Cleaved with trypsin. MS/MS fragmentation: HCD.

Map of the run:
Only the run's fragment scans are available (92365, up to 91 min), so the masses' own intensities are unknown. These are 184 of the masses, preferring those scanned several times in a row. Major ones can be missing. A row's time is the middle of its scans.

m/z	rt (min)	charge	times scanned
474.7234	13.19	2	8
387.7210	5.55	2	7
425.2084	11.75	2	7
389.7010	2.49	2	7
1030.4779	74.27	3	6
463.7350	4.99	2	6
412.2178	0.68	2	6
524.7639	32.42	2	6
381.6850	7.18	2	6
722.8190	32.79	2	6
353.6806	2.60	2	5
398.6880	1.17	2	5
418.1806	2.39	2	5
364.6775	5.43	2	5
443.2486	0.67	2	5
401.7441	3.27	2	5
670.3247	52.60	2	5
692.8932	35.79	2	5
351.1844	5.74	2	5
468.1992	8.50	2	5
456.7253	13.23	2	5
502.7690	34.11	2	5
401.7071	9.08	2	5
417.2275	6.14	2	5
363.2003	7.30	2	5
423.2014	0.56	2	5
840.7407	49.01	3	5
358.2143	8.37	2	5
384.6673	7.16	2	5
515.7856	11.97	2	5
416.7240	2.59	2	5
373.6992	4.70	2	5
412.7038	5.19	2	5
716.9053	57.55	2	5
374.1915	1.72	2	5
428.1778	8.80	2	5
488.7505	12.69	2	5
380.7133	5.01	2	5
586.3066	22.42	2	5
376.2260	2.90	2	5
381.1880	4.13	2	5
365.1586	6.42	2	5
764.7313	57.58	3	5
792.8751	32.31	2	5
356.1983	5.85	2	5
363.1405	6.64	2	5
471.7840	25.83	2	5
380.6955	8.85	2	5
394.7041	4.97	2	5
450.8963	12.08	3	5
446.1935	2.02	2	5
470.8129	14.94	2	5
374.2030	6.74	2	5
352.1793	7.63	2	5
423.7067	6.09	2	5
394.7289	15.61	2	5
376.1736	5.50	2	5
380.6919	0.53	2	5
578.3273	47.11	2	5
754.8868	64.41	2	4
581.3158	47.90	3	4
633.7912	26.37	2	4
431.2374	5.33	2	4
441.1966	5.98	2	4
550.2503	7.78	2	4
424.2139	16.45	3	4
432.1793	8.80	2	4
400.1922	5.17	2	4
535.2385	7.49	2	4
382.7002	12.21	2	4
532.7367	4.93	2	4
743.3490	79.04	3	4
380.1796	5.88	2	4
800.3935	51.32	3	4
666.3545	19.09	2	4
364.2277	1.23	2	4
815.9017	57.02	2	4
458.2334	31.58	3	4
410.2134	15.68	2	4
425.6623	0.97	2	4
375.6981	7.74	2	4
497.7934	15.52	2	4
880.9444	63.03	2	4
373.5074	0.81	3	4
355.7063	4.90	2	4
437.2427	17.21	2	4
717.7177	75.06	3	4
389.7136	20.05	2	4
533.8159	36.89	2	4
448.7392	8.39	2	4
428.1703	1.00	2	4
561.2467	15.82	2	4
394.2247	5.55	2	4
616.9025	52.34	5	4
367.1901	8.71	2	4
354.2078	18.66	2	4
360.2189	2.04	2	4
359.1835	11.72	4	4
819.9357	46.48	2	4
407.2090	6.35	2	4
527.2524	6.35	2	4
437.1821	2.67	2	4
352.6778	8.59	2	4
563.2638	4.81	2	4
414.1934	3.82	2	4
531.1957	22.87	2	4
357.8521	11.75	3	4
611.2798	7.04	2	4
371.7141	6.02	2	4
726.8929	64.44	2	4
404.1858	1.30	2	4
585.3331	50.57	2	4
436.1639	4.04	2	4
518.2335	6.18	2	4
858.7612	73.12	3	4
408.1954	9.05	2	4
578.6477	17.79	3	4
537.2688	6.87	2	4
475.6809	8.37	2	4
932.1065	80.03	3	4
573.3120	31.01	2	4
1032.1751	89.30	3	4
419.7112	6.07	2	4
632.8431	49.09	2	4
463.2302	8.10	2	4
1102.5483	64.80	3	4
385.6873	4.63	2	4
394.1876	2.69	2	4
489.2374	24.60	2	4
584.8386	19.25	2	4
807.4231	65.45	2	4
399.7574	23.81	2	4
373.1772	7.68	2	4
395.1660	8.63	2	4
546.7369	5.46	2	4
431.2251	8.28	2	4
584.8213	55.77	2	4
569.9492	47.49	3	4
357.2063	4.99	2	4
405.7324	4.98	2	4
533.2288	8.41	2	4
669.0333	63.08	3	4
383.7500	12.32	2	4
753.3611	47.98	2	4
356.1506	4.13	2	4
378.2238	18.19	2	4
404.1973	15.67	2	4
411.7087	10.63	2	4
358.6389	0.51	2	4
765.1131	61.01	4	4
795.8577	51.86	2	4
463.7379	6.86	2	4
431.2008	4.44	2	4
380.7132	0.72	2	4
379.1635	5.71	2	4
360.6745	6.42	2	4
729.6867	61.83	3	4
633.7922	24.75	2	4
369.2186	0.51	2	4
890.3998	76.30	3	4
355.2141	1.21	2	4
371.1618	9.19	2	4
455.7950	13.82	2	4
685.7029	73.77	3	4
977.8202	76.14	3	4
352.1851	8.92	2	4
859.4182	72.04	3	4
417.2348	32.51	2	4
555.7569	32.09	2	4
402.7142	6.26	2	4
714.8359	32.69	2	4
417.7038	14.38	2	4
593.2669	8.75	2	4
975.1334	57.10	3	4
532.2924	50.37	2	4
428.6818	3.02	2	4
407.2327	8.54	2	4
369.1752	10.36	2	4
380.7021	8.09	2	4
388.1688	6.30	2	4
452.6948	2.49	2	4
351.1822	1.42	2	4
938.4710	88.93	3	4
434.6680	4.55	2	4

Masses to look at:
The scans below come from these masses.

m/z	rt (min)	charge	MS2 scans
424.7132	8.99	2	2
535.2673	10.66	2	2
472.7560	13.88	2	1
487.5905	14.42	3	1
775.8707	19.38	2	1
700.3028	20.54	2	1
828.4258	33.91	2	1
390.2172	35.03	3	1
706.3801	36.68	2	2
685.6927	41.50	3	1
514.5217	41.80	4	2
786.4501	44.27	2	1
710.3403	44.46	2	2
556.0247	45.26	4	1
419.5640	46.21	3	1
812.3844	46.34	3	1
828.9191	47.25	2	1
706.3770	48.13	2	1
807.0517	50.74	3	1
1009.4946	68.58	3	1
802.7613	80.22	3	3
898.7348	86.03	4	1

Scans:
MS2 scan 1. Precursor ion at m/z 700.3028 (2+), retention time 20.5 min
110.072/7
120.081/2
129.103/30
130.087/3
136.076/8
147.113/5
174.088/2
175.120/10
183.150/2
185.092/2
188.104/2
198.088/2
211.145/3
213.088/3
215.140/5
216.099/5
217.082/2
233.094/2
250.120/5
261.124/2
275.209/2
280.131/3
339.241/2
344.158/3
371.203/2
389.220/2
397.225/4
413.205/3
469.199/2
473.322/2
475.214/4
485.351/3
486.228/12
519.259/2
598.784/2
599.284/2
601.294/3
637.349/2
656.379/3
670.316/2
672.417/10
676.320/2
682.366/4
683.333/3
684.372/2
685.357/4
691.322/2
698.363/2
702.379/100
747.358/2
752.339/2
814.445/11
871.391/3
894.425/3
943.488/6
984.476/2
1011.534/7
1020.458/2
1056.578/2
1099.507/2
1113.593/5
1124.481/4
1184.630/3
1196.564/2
Matched peaks:
136.076	imm. Y
175.120	y(1)
217.082	b(2)
1020.458	y(9)
Sequences that fit:
1. SEYGSTLDDEQR, 0.90
Further peaks fit a co-eluting peptide: NTAGIEPEDVAKR, 2+, precursor 700.36. Ions: b(2) 216.099, b(4) 344.158, y(4) 473.322, b(7) 683.333, y(7) 814.445, y(8) 943.488, y(10) 1113.593, y(11) 1184.630

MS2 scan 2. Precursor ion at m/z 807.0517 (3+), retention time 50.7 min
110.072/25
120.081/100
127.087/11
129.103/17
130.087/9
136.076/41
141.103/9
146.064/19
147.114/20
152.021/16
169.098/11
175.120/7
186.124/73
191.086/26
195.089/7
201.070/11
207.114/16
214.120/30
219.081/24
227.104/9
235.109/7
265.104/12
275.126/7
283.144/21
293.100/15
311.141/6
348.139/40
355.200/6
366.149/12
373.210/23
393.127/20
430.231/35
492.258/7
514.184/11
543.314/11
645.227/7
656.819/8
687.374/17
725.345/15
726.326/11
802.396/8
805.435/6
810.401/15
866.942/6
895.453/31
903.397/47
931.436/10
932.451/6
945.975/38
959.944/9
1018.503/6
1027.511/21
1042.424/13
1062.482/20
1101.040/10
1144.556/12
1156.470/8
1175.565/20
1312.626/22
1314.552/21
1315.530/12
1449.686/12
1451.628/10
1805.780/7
Matched peaks:
110.072	imm. H
120.081	imm. F
129.103	y(1)-H2O
130.087	y(1)-NH3
136.076	imm. Y
147.114	y(1)
191.086	a(2)
201.070	b(2)-H2O
207.114	int SF-CO
219.081	b(2)
227.104	int PE
235.109	int SF
275.126	int HH
283.144	int FY-CO
311.141	int FY
348.139	b(3)-H2O
355.200	y(3)-H2O
366.149	b(3)
373.210	y(3)
430.231	y(4)
543.314	y(5)
656.819	y(12)²⁺
687.374	y(7)
725.345	y(13)²⁺
802.396	y(8)
810.401	y(15)²⁺
866.942	y(16)²⁺
895.453	y(17)²⁺
931.436	y(9)
945.975	y(18)²⁺
1018.503	y(19)-H2O²⁺
1027.511	y(19)²⁺
1062.482	y(10)
1101.040	y(20)²⁺
1144.556	y(21)²⁺
1175.565	y(11)
1312.626	y(12)
1449.686	y(13)
Sequences that fit:
1. MSFYTGIGIHHLMEDGSLGPEK, 0.99

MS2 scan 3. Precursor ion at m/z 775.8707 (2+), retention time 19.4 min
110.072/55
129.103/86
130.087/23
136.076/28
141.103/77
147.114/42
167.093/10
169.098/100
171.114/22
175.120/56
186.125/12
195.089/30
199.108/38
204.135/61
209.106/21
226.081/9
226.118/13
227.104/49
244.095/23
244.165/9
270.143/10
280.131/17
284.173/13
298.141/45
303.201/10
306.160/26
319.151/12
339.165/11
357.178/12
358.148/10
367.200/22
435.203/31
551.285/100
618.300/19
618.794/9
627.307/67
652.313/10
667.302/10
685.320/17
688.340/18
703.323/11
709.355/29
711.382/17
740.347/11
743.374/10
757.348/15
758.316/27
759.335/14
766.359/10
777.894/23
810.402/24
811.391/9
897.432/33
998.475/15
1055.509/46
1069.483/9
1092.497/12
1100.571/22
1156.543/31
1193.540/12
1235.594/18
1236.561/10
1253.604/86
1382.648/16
Matched peaks:
129.103	y(1)-H2O
130.087	y(1)-NH3
136.076	imm. Y
141.103	a(2)
147.114	y(1)
169.098	b(2)
171.114	int PT-CO
186.125	y(2)-H2O
199.108	int PT
204.135	y(2)
227.104	int PE
270.143	a(3)
280.131	b(3)-H2O
298.141	b(3)
357.178	int PTGT
367.200	y(3)
551.285	y(5)
618.300	y(13)-H2O²⁺
618.794	y(13)-NH3²⁺
627.307	y(13)²⁺
709.355	y(7)
810.402	y(8)
897.432	y(9)
998.475	y(10)
1055.509	y(11)
1156.543	y(12)
1235.594	y(13)-H2O
1253.604	y(13)
1382.648	y(14)
Sequences that fit:
1. APEPTGTSTGTPSYGK, 0.99

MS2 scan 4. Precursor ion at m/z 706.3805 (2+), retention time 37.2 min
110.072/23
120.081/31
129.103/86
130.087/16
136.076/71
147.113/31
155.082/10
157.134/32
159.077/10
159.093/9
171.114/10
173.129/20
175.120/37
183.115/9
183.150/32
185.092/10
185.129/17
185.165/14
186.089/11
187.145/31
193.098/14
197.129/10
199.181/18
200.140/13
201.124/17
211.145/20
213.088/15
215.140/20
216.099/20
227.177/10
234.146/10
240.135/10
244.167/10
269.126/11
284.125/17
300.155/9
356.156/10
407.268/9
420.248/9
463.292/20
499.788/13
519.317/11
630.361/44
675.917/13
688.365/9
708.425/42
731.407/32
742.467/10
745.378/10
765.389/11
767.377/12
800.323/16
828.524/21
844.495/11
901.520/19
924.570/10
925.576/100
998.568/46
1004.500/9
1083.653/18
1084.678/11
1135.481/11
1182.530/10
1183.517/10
Matched peaks:
157.134	a(2)
175.120	y(1)
185.129	b(2)
269.126	int NPG
300.155	b(3)
499.788	y(10)²⁺
630.361	y(6)
731.407	y(7)
765.389	b(8)-NH3
844.495	y(8)
901.520	y(9)
998.568	y(10)
Sequences that fit:
1. AIDNPGLTPASSLR, 0.99

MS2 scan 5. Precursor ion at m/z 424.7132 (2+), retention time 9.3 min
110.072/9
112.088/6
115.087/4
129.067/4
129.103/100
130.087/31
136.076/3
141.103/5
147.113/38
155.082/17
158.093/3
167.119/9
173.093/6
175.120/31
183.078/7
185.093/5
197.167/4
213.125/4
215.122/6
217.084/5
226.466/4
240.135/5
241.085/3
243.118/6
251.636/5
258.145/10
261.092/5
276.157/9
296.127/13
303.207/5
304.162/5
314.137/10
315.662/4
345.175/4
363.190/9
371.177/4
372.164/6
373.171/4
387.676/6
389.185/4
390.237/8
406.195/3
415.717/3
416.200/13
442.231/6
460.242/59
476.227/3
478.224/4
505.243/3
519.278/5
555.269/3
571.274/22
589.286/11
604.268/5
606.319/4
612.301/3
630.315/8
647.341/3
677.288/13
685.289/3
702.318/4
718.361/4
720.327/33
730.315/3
Matched peaks:
129.103	y(1)-H2O
130.087	y(1)-NH3
147.113	y(1)
240.135	b(2)-H2O
258.145	b(2)
276.157	y(2)
296.127	int SPE-H2O
314.137	int SPE
371.177	b(3)-H2O
372.164	b(3)-NH3
389.185	b(3)
416.200	p-NH3²⁺
442.231	y(4)-H2O
460.242	y(4)
476.227	b(4)
555.269	b(5)-H2O
685.289	b(6)-NH3
702.318	b(6)
720.327	y(6)
Sequences that fit:
1. KEMSPEK, 0.98

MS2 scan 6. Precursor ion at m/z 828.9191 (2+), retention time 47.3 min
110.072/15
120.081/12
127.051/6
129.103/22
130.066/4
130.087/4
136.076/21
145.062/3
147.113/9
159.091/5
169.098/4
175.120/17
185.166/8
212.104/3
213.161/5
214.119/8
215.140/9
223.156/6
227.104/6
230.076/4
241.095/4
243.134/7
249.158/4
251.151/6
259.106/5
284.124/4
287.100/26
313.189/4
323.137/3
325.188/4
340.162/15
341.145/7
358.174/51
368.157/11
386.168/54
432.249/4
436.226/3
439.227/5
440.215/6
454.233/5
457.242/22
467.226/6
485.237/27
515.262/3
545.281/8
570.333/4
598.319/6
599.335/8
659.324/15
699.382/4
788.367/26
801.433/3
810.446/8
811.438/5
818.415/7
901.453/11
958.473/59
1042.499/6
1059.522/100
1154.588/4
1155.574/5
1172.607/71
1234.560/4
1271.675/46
Matched peaks:
145.062	a(2)
175.120	y(1)
185.166	int VI-CO
213.161	int VI
214.119	int GGV
215.140	int IT
230.076	b(3)
243.134	int IE
259.106	a(4)
287.100	b(4)
313.189	int GGVV
358.174	a(5)
368.157	b(5)-H2O
386.168	b(5)
457.242	a(6)
467.226	b(6)-H2O
485.237	b(6)
545.281	y(6)
598.319	b(7)
659.324	y(7)
788.367	y(8)
901.453	y(9)
958.473	y(10)
1042.499	y(11)-NH3
1059.522	y(11)
1154.588	y(12)-H2O
1155.574	y(12)-NH3
1172.607	y(12)
1271.675	y(13)
Sequences that fit:
1. N[Deamidated]GGGVVITGIENGGNAAR, 0.98

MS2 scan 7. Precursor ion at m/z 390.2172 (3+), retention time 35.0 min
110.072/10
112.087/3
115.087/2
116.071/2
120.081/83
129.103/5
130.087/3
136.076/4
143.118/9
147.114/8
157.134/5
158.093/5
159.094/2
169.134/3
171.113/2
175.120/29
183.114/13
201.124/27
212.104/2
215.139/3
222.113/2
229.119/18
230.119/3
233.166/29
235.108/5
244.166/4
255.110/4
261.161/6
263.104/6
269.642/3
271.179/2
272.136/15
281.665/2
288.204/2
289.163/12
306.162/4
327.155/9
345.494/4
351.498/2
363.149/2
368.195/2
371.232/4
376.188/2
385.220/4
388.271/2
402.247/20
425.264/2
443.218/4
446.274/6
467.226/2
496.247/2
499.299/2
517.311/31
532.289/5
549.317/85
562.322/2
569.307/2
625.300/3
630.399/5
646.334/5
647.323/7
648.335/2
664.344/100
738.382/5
Matched peaks:
110.072	imm. H
120.081	imm. F
129.103	y(1)-H2O
130.087	y(1)-NH3
147.114	y(1)
233.166	a(2)
244.166	y(2)
261.161	b(2)
625.300	y(5)
738.382	y(6)
Sequences that fit:
1. FIGLLEDHPK, 0.75
2. IDRRDSHIR via the M+1 peak, 0.05

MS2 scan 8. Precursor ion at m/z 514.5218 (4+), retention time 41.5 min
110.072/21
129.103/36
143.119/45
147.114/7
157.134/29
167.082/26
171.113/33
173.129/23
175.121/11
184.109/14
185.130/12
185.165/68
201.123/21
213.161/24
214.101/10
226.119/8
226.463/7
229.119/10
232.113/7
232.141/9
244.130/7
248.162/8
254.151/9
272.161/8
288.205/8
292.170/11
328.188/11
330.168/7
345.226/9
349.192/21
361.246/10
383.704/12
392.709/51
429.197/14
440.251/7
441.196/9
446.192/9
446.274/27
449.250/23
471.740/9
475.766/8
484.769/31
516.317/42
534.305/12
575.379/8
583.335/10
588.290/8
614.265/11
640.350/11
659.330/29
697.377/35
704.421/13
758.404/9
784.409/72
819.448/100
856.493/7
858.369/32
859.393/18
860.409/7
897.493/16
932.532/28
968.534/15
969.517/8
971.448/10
Matched peaks:
110.072	imm. H
175.121	y(1)
232.113	a(2)
232.141	y(2)
254.151	int ALS-H2O
272.161	int ALS
292.170	y(5)²⁺
328.188	int DIV
345.226	y(3)
349.192	y(7)²⁺
383.704	y(8)-H2O²⁺
392.709	y(8)²⁺
429.197	b(8)-H2O²⁺
446.192	int SDKD
446.274	y(4)
449.250	y(9)²⁺
475.766	y(10)-H2O²⁺
484.769	y(10)²⁺
534.305	y(11)²⁺
583.335	y(5)
614.265	b(6)-H2O
640.350	y(6)
697.377	y(7)
784.409	y(8)
858.369	b(8)-NH3
897.493	y(9)
968.534	y(10)
971.448	b(9)-NH3
Sequences that fit:
1. QMGLSDKDIVALSGGHTLGR, 0.99

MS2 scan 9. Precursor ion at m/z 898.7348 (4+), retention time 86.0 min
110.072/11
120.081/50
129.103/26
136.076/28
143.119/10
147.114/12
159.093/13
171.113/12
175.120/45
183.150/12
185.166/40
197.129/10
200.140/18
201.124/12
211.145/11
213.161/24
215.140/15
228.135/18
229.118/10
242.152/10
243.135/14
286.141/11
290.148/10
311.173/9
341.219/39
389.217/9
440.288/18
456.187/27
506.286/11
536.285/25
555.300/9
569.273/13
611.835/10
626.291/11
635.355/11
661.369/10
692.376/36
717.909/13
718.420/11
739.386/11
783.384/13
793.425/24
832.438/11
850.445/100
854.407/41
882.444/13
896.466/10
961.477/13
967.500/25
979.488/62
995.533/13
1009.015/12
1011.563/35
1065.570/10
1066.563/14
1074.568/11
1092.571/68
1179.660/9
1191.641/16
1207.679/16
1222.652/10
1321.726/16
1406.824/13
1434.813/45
Matched peaks:
120.081	imm. F
143.119	int LG-CO
159.093	imm. W
171.113	int LG
175.120	y(1)
183.150	int LP-CO
185.166	a(2)
197.129	int PV
200.140	int QV-CO
201.124	int DL-CO
211.145	int LP
213.161	b(2)
215.140	int EL-CO
228.135	int QV
229.118	int DL
242.152	int IQ
243.135	int EL
290.148	y(2)
311.173	int PVN
341.219	b(3)
389.217	y(3)
440.288	b(4)
506.286	b(9)²⁺
536.285	y(4)
635.355	y(5)
661.369	b(12)²⁺
692.376	y(6)
717.909	b(13)²⁺
793.425	y(7)
832.438	y(8)-H2O
850.445	y(8)
961.477	y(9)-H2O
979.488	y(9)
1011.563	b(9)
1074.568	y(10)-H2O
1092.571	y(10)
1191.641	y(11)
1207.679	b(11)
1321.726	b(12)
1406.824	a(13)
1434.813	b(13)
Sequences that fit:
1. VIQVVSNRDPVNLPWGELGVDLVIEGTGVFVDR, 0.50
2. VIQVVSDRNPVNLPWGDLGIDLVIEGTGVFVDR, 0.35

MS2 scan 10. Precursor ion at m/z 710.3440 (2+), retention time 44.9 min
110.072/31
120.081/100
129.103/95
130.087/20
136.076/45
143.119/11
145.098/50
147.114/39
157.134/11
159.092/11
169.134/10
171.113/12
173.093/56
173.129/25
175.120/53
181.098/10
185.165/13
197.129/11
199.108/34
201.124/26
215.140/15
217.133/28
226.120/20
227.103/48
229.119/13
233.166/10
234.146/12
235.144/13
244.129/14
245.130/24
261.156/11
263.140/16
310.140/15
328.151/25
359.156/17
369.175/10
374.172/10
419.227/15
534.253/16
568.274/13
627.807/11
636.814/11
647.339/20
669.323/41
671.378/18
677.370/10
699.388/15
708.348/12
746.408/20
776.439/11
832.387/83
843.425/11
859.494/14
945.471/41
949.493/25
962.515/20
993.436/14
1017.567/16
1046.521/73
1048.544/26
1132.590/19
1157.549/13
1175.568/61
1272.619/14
Matched peaks:
120.081	imm. F
136.076	imm. Y
175.120	y(1)
217.133	a(2)
245.130	b(2)
310.140	int PET-H2O
328.151	int PET
374.172	b(3)
568.274	y(4)
627.807	y(10)-H2O²⁺
636.814	y(10)²⁺
669.323	y(5)
832.387	y(6)
945.471	y(7)
1046.521	y(8)
1157.549	y(9)-H2O
1175.568	y(9)
1272.619	y(10)
Sequences that fit:
1. FPETLYTYTER, 0.99

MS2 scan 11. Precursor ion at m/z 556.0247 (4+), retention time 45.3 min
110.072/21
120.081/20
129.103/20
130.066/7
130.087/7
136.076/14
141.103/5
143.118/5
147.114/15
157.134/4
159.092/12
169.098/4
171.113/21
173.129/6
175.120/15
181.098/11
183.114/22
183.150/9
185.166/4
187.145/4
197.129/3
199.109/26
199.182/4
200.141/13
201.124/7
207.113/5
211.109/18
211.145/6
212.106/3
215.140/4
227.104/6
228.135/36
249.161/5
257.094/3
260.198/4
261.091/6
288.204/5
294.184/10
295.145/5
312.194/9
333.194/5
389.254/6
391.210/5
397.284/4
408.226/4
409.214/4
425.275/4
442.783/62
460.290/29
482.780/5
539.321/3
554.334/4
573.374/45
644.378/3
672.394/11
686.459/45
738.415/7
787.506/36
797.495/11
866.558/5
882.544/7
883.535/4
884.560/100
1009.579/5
Matched peaks: none made
Sequences that fit: none found
Seems to contain ions of: LNPTLIATIR, 2+, precursor 556.34. Ions: y(1) 175.120, b(2) 228.135, y(2) 288.204, y(4) 460.290, b(5) 539.321, y(5) 573.374, y(6) 686.459, y(7) 787.506, y(8) 884.560

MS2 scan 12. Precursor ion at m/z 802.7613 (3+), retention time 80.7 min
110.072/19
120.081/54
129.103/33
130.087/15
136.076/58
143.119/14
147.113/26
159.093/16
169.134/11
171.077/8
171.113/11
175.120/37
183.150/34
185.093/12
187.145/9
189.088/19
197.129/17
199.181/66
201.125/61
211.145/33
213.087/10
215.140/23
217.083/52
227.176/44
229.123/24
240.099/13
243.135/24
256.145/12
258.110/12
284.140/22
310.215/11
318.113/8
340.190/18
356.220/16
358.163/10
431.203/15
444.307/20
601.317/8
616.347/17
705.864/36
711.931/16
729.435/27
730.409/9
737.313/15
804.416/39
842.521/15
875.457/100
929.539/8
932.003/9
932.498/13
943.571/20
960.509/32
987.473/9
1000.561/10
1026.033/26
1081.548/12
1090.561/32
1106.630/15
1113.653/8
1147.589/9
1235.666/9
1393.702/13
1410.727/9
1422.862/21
Matched peaks:
136.076	imm. Y
159.093	imm. W
175.120	y(1)
199.181	a(2)
227.176	b(2)
318.113	int EMG
340.190	int PLE
356.220	b(3)
444.307	y(3)
705.864	y(10)²⁺
875.457	y(13)²⁺
932.003	y(14)²⁺
932.498	y(14)²⁺ M+1
960.509	y(15)²⁺
1026.033	y(16)²⁺
1081.548	y(17)-H2O²⁺
1090.561	y(17)²⁺
1393.702	y(10)-NH3
1410.727	y(10)
Sequences that fit:
1. ILEMGLPLEPYEWYLDLRR, 0.90
Further peaks fit a co-eluting peptide: DIETSPMPLPVILAINHATFVK, 3+, precursor 802.78. Ions: y(1) 147.113, b(3) 358.163, y(9) 1000.561, y(10) 1113.653, y(13) 1422.862

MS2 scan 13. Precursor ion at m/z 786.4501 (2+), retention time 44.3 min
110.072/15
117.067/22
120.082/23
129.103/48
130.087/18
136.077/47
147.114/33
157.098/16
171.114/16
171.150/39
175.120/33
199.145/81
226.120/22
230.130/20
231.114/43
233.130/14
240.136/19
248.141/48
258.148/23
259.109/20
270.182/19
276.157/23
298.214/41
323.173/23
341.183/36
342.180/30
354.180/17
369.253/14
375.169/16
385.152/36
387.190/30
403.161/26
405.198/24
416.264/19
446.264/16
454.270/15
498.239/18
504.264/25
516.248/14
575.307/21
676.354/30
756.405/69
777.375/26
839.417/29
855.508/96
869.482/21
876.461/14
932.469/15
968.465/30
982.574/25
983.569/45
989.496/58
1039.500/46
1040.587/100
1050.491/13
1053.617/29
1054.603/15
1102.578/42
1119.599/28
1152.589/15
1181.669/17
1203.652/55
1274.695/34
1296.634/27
Matched peaks:
136.077	imm. Y
171.150	a(2)
175.120	y(1)
199.145	b(2)
226.120	int GAP
270.182	int VVA
298.214	b(3)
369.253	b(4)
416.264	y(3)
855.508	y(7)
983.569	y(9)
1040.587	y(10)
1203.652	y(11)
1274.695	y(12)
Sequences that fit:
1. VVVAYGGAPITQQLR, 0.99
Further peaks fit a co-eluting peptide: QFGSLAEYTAVEEK, 2+, precursor 786.38. Ions: y(1) 147.114, y(2) 276.157, y(3) 405.198, y(5) 575.307, y(6) 676.354, y(7) 839.417, y(8) 968.465, y(9) 1039.500, y(10) 1152.589, y(12) 1296.634

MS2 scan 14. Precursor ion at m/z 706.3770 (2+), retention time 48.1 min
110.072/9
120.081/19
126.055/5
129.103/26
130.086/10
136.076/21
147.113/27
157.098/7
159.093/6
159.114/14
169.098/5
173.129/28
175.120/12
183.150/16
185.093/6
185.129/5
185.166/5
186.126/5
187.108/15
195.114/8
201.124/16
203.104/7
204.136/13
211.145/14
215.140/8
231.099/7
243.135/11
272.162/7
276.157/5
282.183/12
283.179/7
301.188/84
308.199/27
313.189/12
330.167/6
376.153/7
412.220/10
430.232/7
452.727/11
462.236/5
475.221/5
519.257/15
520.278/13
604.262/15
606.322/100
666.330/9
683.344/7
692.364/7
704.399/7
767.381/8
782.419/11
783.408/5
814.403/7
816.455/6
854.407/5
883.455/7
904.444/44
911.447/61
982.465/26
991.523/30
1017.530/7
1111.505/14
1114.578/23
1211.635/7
Matched peaks:
129.103	y(1)-H2O
130.086	y(1)-NH3
136.076	imm. Y
147.113	y(1)
157.098	int SP-CO
173.129	a(2)
183.150	int PL-CO
185.093	int SP
186.126	y(2)-H2O
187.108	y(2)-NH3
195.114	int PP
201.124	b(2)
204.136	y(2)
211.145	int PL
283.179	y(3)-H2O
301.188	y(3)
308.199	int PPL
376.153	int PDY
412.220	y(4)-H2O
430.232	y(4)
452.727	y(8)²⁺
475.221	int PDYV
520.278	int PPLPD
604.262	int PDYVE
606.322	y(11)²⁺
683.344	int PPLPDY
692.364	y(6)
883.455	b(8)
904.444	y(8)
1017.530	y(9)
1114.578	y(10)
1211.635	y(11)
Sequences that fit:
1. LSPPLPDYVEPGK, 0.99
Further peaks fit a co-eluting peptide: VSIEAGSTFGWEK, 2+, precursor 705.85. Ions: y(2) 276.157, y(3) 462.236, y(4) 519.257, y(5) 666.330, y(7) 854.407, y(9) 982.465, y(10) 1111.505

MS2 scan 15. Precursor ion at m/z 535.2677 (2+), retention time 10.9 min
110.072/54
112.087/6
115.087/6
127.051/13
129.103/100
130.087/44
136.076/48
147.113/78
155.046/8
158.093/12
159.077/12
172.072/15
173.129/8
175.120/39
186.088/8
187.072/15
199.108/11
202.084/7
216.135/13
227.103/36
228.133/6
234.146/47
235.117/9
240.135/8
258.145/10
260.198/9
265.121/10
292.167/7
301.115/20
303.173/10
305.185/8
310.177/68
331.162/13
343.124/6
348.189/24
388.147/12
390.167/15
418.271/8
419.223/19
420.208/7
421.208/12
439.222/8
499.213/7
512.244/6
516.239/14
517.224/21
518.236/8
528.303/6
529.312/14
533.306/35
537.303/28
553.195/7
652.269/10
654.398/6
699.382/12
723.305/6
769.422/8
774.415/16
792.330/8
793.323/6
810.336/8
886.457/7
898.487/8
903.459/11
Matched peaks:
110.072	imm. H
129.103	y(1)-H2O
130.087	y(1)-NH3
147.113	y(1)
155.046	b(2)-NH3
172.072	b(2)
240.135	int VAS-H2O
258.145	int VAS
260.198	y(2)
301.115	b(3)
418.271	y(4)
553.195	b(5)
652.269	b(6)
654.398	y(6)
723.305	b(7)
769.422	y(7)
792.330	b(8)-H2O
793.323	b(8)-NH3
810.336	b(8)
Sequences that fit:
1. GNEDHVASIK, 0.99

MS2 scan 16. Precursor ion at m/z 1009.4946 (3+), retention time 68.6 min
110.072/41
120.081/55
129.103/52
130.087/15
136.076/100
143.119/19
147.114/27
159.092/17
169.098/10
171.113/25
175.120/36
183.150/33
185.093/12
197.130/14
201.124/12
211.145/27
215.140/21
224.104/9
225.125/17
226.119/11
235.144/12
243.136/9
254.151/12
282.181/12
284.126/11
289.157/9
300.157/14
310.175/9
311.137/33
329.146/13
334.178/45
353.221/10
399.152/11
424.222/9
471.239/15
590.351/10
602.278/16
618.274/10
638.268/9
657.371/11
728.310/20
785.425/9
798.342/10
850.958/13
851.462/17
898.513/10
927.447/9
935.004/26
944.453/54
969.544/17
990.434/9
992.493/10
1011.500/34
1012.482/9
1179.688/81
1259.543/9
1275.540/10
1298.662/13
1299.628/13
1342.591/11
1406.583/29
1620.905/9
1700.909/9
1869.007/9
Matched peaks:
110.072	imm. H
120.081	imm. F
129.103	y(1)-H2O
130.087	y(1)-NH3
136.076	imm. Y
143.119	a(2)
147.114	y(1)
171.113	b(2)
183.150	int IP-CO
185.093	int PS
201.124	int SI
211.145	int IP
282.181	int PLA
300.157	int PTT
310.175	y(2)
329.146	int PSGS
334.178	b(3)
471.239	b(4)
590.351	y(10)²⁺
618.274	b(5)
638.268	b(11)²⁺
657.371	y(5)
785.425	y(6)
898.513	y(7)
969.544	y(8)
1179.688	y(10)
1275.540	b(11)
1342.591	b(12)-CH4SO
1406.583	b(12)
1620.905	y(15)
Sequences that fit:
1. AVYHM[Oxidation]PTTENDMPSGSIPLALQSLFYK, 0.65
2. AVYHMPTTENDM[Oxidation]PSGSIPLALQSLFYK, 0.30

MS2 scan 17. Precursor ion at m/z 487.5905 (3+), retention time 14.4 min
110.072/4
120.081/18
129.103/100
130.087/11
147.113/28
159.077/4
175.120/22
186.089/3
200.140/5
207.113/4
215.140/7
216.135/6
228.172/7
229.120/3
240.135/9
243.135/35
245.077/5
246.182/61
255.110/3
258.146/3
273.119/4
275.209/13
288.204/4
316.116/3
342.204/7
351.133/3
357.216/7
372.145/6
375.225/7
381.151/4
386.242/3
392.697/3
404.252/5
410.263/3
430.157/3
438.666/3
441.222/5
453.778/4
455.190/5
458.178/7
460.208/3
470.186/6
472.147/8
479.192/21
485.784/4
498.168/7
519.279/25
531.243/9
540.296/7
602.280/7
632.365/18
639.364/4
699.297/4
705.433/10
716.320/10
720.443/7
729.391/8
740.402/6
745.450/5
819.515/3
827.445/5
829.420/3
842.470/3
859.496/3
Matched peaks:
129.103	y(1)-H2O
130.087	y(1)-NH3
147.113	y(1)
216.135	b(2)
275.209	y(2)
316.116	int EDA
342.204	int LID
386.242	y(3)-H2O
404.252	y(3)
460.208	b(4)
519.279	y(4)
531.243	b(5)
602.280	b(6)
632.365	y(5)
699.297	b(7)-NH3
716.320	b(7)
745.450	y(6)
842.470	y(7)-NH3
859.496	y(7)
Sequences that fit:
1. SKEDAANLIDEKK, 0.99

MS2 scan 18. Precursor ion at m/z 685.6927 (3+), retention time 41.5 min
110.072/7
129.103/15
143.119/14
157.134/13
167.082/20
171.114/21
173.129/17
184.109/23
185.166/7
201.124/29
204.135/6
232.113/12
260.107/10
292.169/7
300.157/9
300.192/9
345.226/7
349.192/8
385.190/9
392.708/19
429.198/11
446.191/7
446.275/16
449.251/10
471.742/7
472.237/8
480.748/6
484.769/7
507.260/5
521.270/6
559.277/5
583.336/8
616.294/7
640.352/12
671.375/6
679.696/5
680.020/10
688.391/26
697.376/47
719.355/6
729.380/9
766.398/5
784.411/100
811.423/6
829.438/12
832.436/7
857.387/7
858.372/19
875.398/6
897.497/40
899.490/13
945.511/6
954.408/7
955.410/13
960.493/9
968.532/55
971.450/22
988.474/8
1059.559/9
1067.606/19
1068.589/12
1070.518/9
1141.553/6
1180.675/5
Same neutral mass as scan 8, at another charge and at about the same time. Recurring here: that scan's y(7), y(7)²⁺, y(8), y(8)²⁺, y(9), y(9)²⁺, y(10) and y(10)²⁺.
Matched peaks:
110.072	imm. H
143.119	int GL-CO
171.114	int GL
173.129	int LS-CO
201.124	int LS
232.113	a(2)
260.107	b(2)
292.169	y(5)²⁺
345.226	y(3)
349.192	y(7)²⁺
392.708	y(8)²⁺
429.198	b(8)-H2O²⁺
446.191	int SDKD
446.275	y(4)
449.251	y(9)²⁺
484.769	y(10)²⁺
583.336	y(5)
640.352	y(6)
679.696	p-H2O³⁺
680.020	p-NH3³⁺
697.376	y(7)
766.398	y(8)-H2O
784.411	y(8)
857.387	b(8)-H2O
858.372	b(8)-NH3
875.398	b(8)
897.497	y(9)
968.532	y(10)
971.450	b(9)-NH3
988.474	b(9)
1067.606	y(11)
1070.518	b(10)-NH3
1141.553	b(11)-NH3
1180.675	y(12)
Sequences that fit:
1. QMGLSDKDIVALSGGHTLGR, 0.99

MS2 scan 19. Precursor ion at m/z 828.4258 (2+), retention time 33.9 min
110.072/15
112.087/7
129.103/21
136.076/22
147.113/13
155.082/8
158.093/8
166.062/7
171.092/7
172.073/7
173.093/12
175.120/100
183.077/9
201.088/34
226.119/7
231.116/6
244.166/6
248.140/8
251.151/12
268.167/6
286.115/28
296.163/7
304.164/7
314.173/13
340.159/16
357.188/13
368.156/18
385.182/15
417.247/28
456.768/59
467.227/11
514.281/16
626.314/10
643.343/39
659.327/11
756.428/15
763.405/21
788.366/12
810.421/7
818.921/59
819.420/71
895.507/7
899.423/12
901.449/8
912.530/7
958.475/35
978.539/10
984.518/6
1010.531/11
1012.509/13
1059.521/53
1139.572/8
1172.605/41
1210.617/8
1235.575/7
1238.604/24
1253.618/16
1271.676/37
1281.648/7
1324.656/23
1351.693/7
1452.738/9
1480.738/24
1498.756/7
Compared with scan 6, this peptide measures about 0.99 Da lighter. Recurring here: that scan's y(1), y(7), y(8), y(9), y(10), y(11), y(12) and y(13). Shifted by that mass: scan 6's b(4) to 286.115, b(5) to 385.182.
Matched peaks:
112.087	imm. R-NH3
158.093	y(1)-NH3
172.073	b(2)
175.120	y(1)
286.115	b(4)
357.188	a(5)
368.156	b(5)-NH3
385.182	b(5)
467.227	b(6)-NH3
659.327	y(7)
788.366	y(8)
819.420	p-H2O²⁺
901.449	y(9)
958.475	y(10)
1059.521	y(11)
1172.605	y(12)
1271.676	y(13)
Sequences that fit:
1. NGGGVVITGIENGGNAAR, 0.99
Further peaks fit a co-eluting peptide: EAIANEDRIPELER, 2+, precursor 827.92. Ions: b(2) 201.088, y(2) 304.164, b(3) 314.173, y(3) 417.247, y(5) 643.343, y(6) 756.428, b(8) 899.423, y(7) 912.530, b(9) 1012.509, b(11) 1238.604, b(12) 1351.693, b(13) 1480.738

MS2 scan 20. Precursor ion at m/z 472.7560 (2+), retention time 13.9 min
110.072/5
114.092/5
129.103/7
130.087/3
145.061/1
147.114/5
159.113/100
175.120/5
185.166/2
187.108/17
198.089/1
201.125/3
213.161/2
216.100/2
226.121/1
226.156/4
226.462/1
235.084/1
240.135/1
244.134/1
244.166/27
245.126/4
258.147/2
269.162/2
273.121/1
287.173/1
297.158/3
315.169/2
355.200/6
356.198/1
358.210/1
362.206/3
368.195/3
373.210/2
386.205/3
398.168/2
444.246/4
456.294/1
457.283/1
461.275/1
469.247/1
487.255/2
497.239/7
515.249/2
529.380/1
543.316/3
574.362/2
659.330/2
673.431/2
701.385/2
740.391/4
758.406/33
Matched peaks:
129.103	y(1)-H2O
130.087	y(1)-NH3
147.114	y(1)
226.121	b(2)-H2O
226.156	y(2)-H2O
244.134	b(2)
244.166	y(2)
355.200	y(3)-H2O
373.210	y(3)
469.247	y(4)-H2O
487.255	y(4)
701.385	y(6)
Sequences that fit:
1. KDITNEPK, 0.99

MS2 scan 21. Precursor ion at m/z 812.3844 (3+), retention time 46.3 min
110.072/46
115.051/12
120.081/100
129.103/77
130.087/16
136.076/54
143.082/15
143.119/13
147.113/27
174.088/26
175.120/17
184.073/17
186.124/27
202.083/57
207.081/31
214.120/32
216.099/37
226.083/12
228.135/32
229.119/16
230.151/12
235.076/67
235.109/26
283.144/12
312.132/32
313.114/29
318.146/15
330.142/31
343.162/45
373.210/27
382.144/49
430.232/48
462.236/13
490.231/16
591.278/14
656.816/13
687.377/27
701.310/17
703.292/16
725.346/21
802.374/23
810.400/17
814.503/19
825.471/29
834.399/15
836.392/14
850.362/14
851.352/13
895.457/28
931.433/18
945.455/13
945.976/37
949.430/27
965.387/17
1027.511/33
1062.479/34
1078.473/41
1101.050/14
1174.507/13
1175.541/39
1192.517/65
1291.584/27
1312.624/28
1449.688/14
Against scan 2, the neutral mass is about 16.00 Da heavier. Shared peaks include scan 2's y(12)²⁺, y(13), y(13)²⁺, y(15)²⁺, y(17)²⁺, y(18)²⁺, y(19)²⁺ and y(20)²⁺. Shifted by that mass: scan 2's b(2) to 235.076, b(3) to 382.144.
Matched peaks:
110.072	imm. H
120.081	imm. F
129.103	y(1)-H2O
130.087	y(1)-NH3
136.076	imm. Y
147.113	y(1)
207.081	a(2)
228.135	int GIG
235.076	b(2)
235.109	int SF
318.146	b(3)-CH4SO
373.210	y(3)
382.144	b(3)
430.232	y(4)
656.816	y(12)²⁺
687.377	y(7)
725.346	y(13)²⁺
810.400	y(15)²⁺
895.457	y(17)²⁺
931.433	y(9)
945.976	y(18)²⁺
1027.511	y(19)²⁺
1062.479	y(10)
1101.050	y(20)²⁺
1312.624	y(12)
1449.688	y(13)
Sequences that fit:
1. M[Oxidation]SFYTGIGIHHLMEDGSLGPEK, 0.99

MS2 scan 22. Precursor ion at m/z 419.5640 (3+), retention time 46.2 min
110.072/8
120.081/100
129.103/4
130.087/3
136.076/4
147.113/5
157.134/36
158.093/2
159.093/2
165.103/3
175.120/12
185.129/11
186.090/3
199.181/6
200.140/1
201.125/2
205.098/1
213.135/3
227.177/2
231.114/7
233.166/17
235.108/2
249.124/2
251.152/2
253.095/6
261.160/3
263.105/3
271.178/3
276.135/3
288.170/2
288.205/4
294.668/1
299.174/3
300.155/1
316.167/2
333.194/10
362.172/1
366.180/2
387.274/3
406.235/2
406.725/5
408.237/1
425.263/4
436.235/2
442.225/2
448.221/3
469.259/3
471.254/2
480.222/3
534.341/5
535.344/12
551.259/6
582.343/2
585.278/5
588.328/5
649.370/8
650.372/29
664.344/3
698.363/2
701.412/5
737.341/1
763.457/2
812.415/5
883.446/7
Matched peaks:
110.072	imm. H
120.081	imm. F
129.103	y(1)-H2O
130.087	y(1)-NH3
147.113	y(1)
157.134	int LA-CO
158.093	int AN-CO
159.093	imm. W
185.129	int LA
186.090	int AN
199.181	int LL-CO
227.177	int LL
233.166	a(2)
251.152	int LH
253.095	int HD
261.160	b(2)
299.174	int LAN
316.167	y(2)-NH3
333.194	y(2)
366.180	int LHD
436.235	int ANLH
442.225	y(7)²⁺
448.221	y(3)
480.222	int NLHD
585.278	y(4)
698.363	y(5)
812.415	y(6)
883.446	y(7)
Sequences that fit:
1. FLLANLHDWK, 0.99

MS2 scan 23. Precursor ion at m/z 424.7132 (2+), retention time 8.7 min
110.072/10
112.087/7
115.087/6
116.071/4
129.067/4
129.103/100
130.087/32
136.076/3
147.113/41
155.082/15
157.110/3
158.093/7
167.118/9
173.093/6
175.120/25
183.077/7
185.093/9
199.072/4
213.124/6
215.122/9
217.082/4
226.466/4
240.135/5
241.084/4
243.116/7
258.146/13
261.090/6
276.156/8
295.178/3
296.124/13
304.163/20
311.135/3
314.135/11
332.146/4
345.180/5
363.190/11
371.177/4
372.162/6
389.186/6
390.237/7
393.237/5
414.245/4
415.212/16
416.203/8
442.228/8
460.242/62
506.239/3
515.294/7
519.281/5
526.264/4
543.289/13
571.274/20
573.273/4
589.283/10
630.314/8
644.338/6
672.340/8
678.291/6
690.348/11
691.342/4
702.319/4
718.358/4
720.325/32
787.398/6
The same precursor as scan 5. Shared peaks include scan 5's b(2), b(3), b(6), y(1), y(2), y(4) and y(6).
Matched peaks:
129.103	y(1)-H2O
130.087	y(1)-NH3
147.113	y(1)
240.135	b(2)-H2O
258.146	b(2)
276.156	y(2)
296.124	int SPE-H2O
314.135	int SPE
371.177	b(3)-H2O
372.162	b(3)-NH3
389.186	b(3)
416.203	p-NH3²⁺
442.228	y(4)-H2O
460.242	y(4)
573.273	b(5)
702.319	b(6)
720.325	y(6)
Sequences that fit:
1. KEMSPEK, 0.50
2. KEMPSEK, 0.45

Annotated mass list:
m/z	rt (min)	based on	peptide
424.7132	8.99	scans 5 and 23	KEMSPEK
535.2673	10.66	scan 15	GNEDHVASIK
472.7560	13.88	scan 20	KDITNEPK
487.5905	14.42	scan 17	SKEDAANLIDEKK
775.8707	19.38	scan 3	APEPTGTSTGTPSYGK
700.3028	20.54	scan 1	SEYGSTLDDEQR
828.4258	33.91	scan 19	NGGGVVITGIENGGNAAR
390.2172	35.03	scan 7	FIGLLEDHPK (uncertain)
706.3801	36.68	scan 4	AIDNPGLTPASSLR
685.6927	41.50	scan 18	QMGLSDKDIVALSGGHTLGR
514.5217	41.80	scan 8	QMGLSDKDIVALSGGHTLGR
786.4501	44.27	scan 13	VVVAYGGAPITQQLR
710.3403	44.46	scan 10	FPETLYTYTER
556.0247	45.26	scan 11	unknown
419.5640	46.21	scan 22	FLLANLHDWK
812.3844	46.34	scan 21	M[Oxidation]SFYTGIGIHHLMEDGSLGPEK
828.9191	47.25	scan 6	N[Deamidated]GGGVVITGIENGGNAAR
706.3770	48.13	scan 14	LSPPLPDYVEPGK
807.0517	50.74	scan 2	MSFYTGIGIHHLMEDGSLGPEK
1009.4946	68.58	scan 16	AVYHM[Oxidation]PTTENDMPSGSIPLALQSLFYK (site uncertain)
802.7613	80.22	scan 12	ILEMGLPLEPYEWYLDLRR
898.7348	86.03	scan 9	VIQVVSNRDPVNLPWGELGVDLVIEGTGVFVDR (uncertain)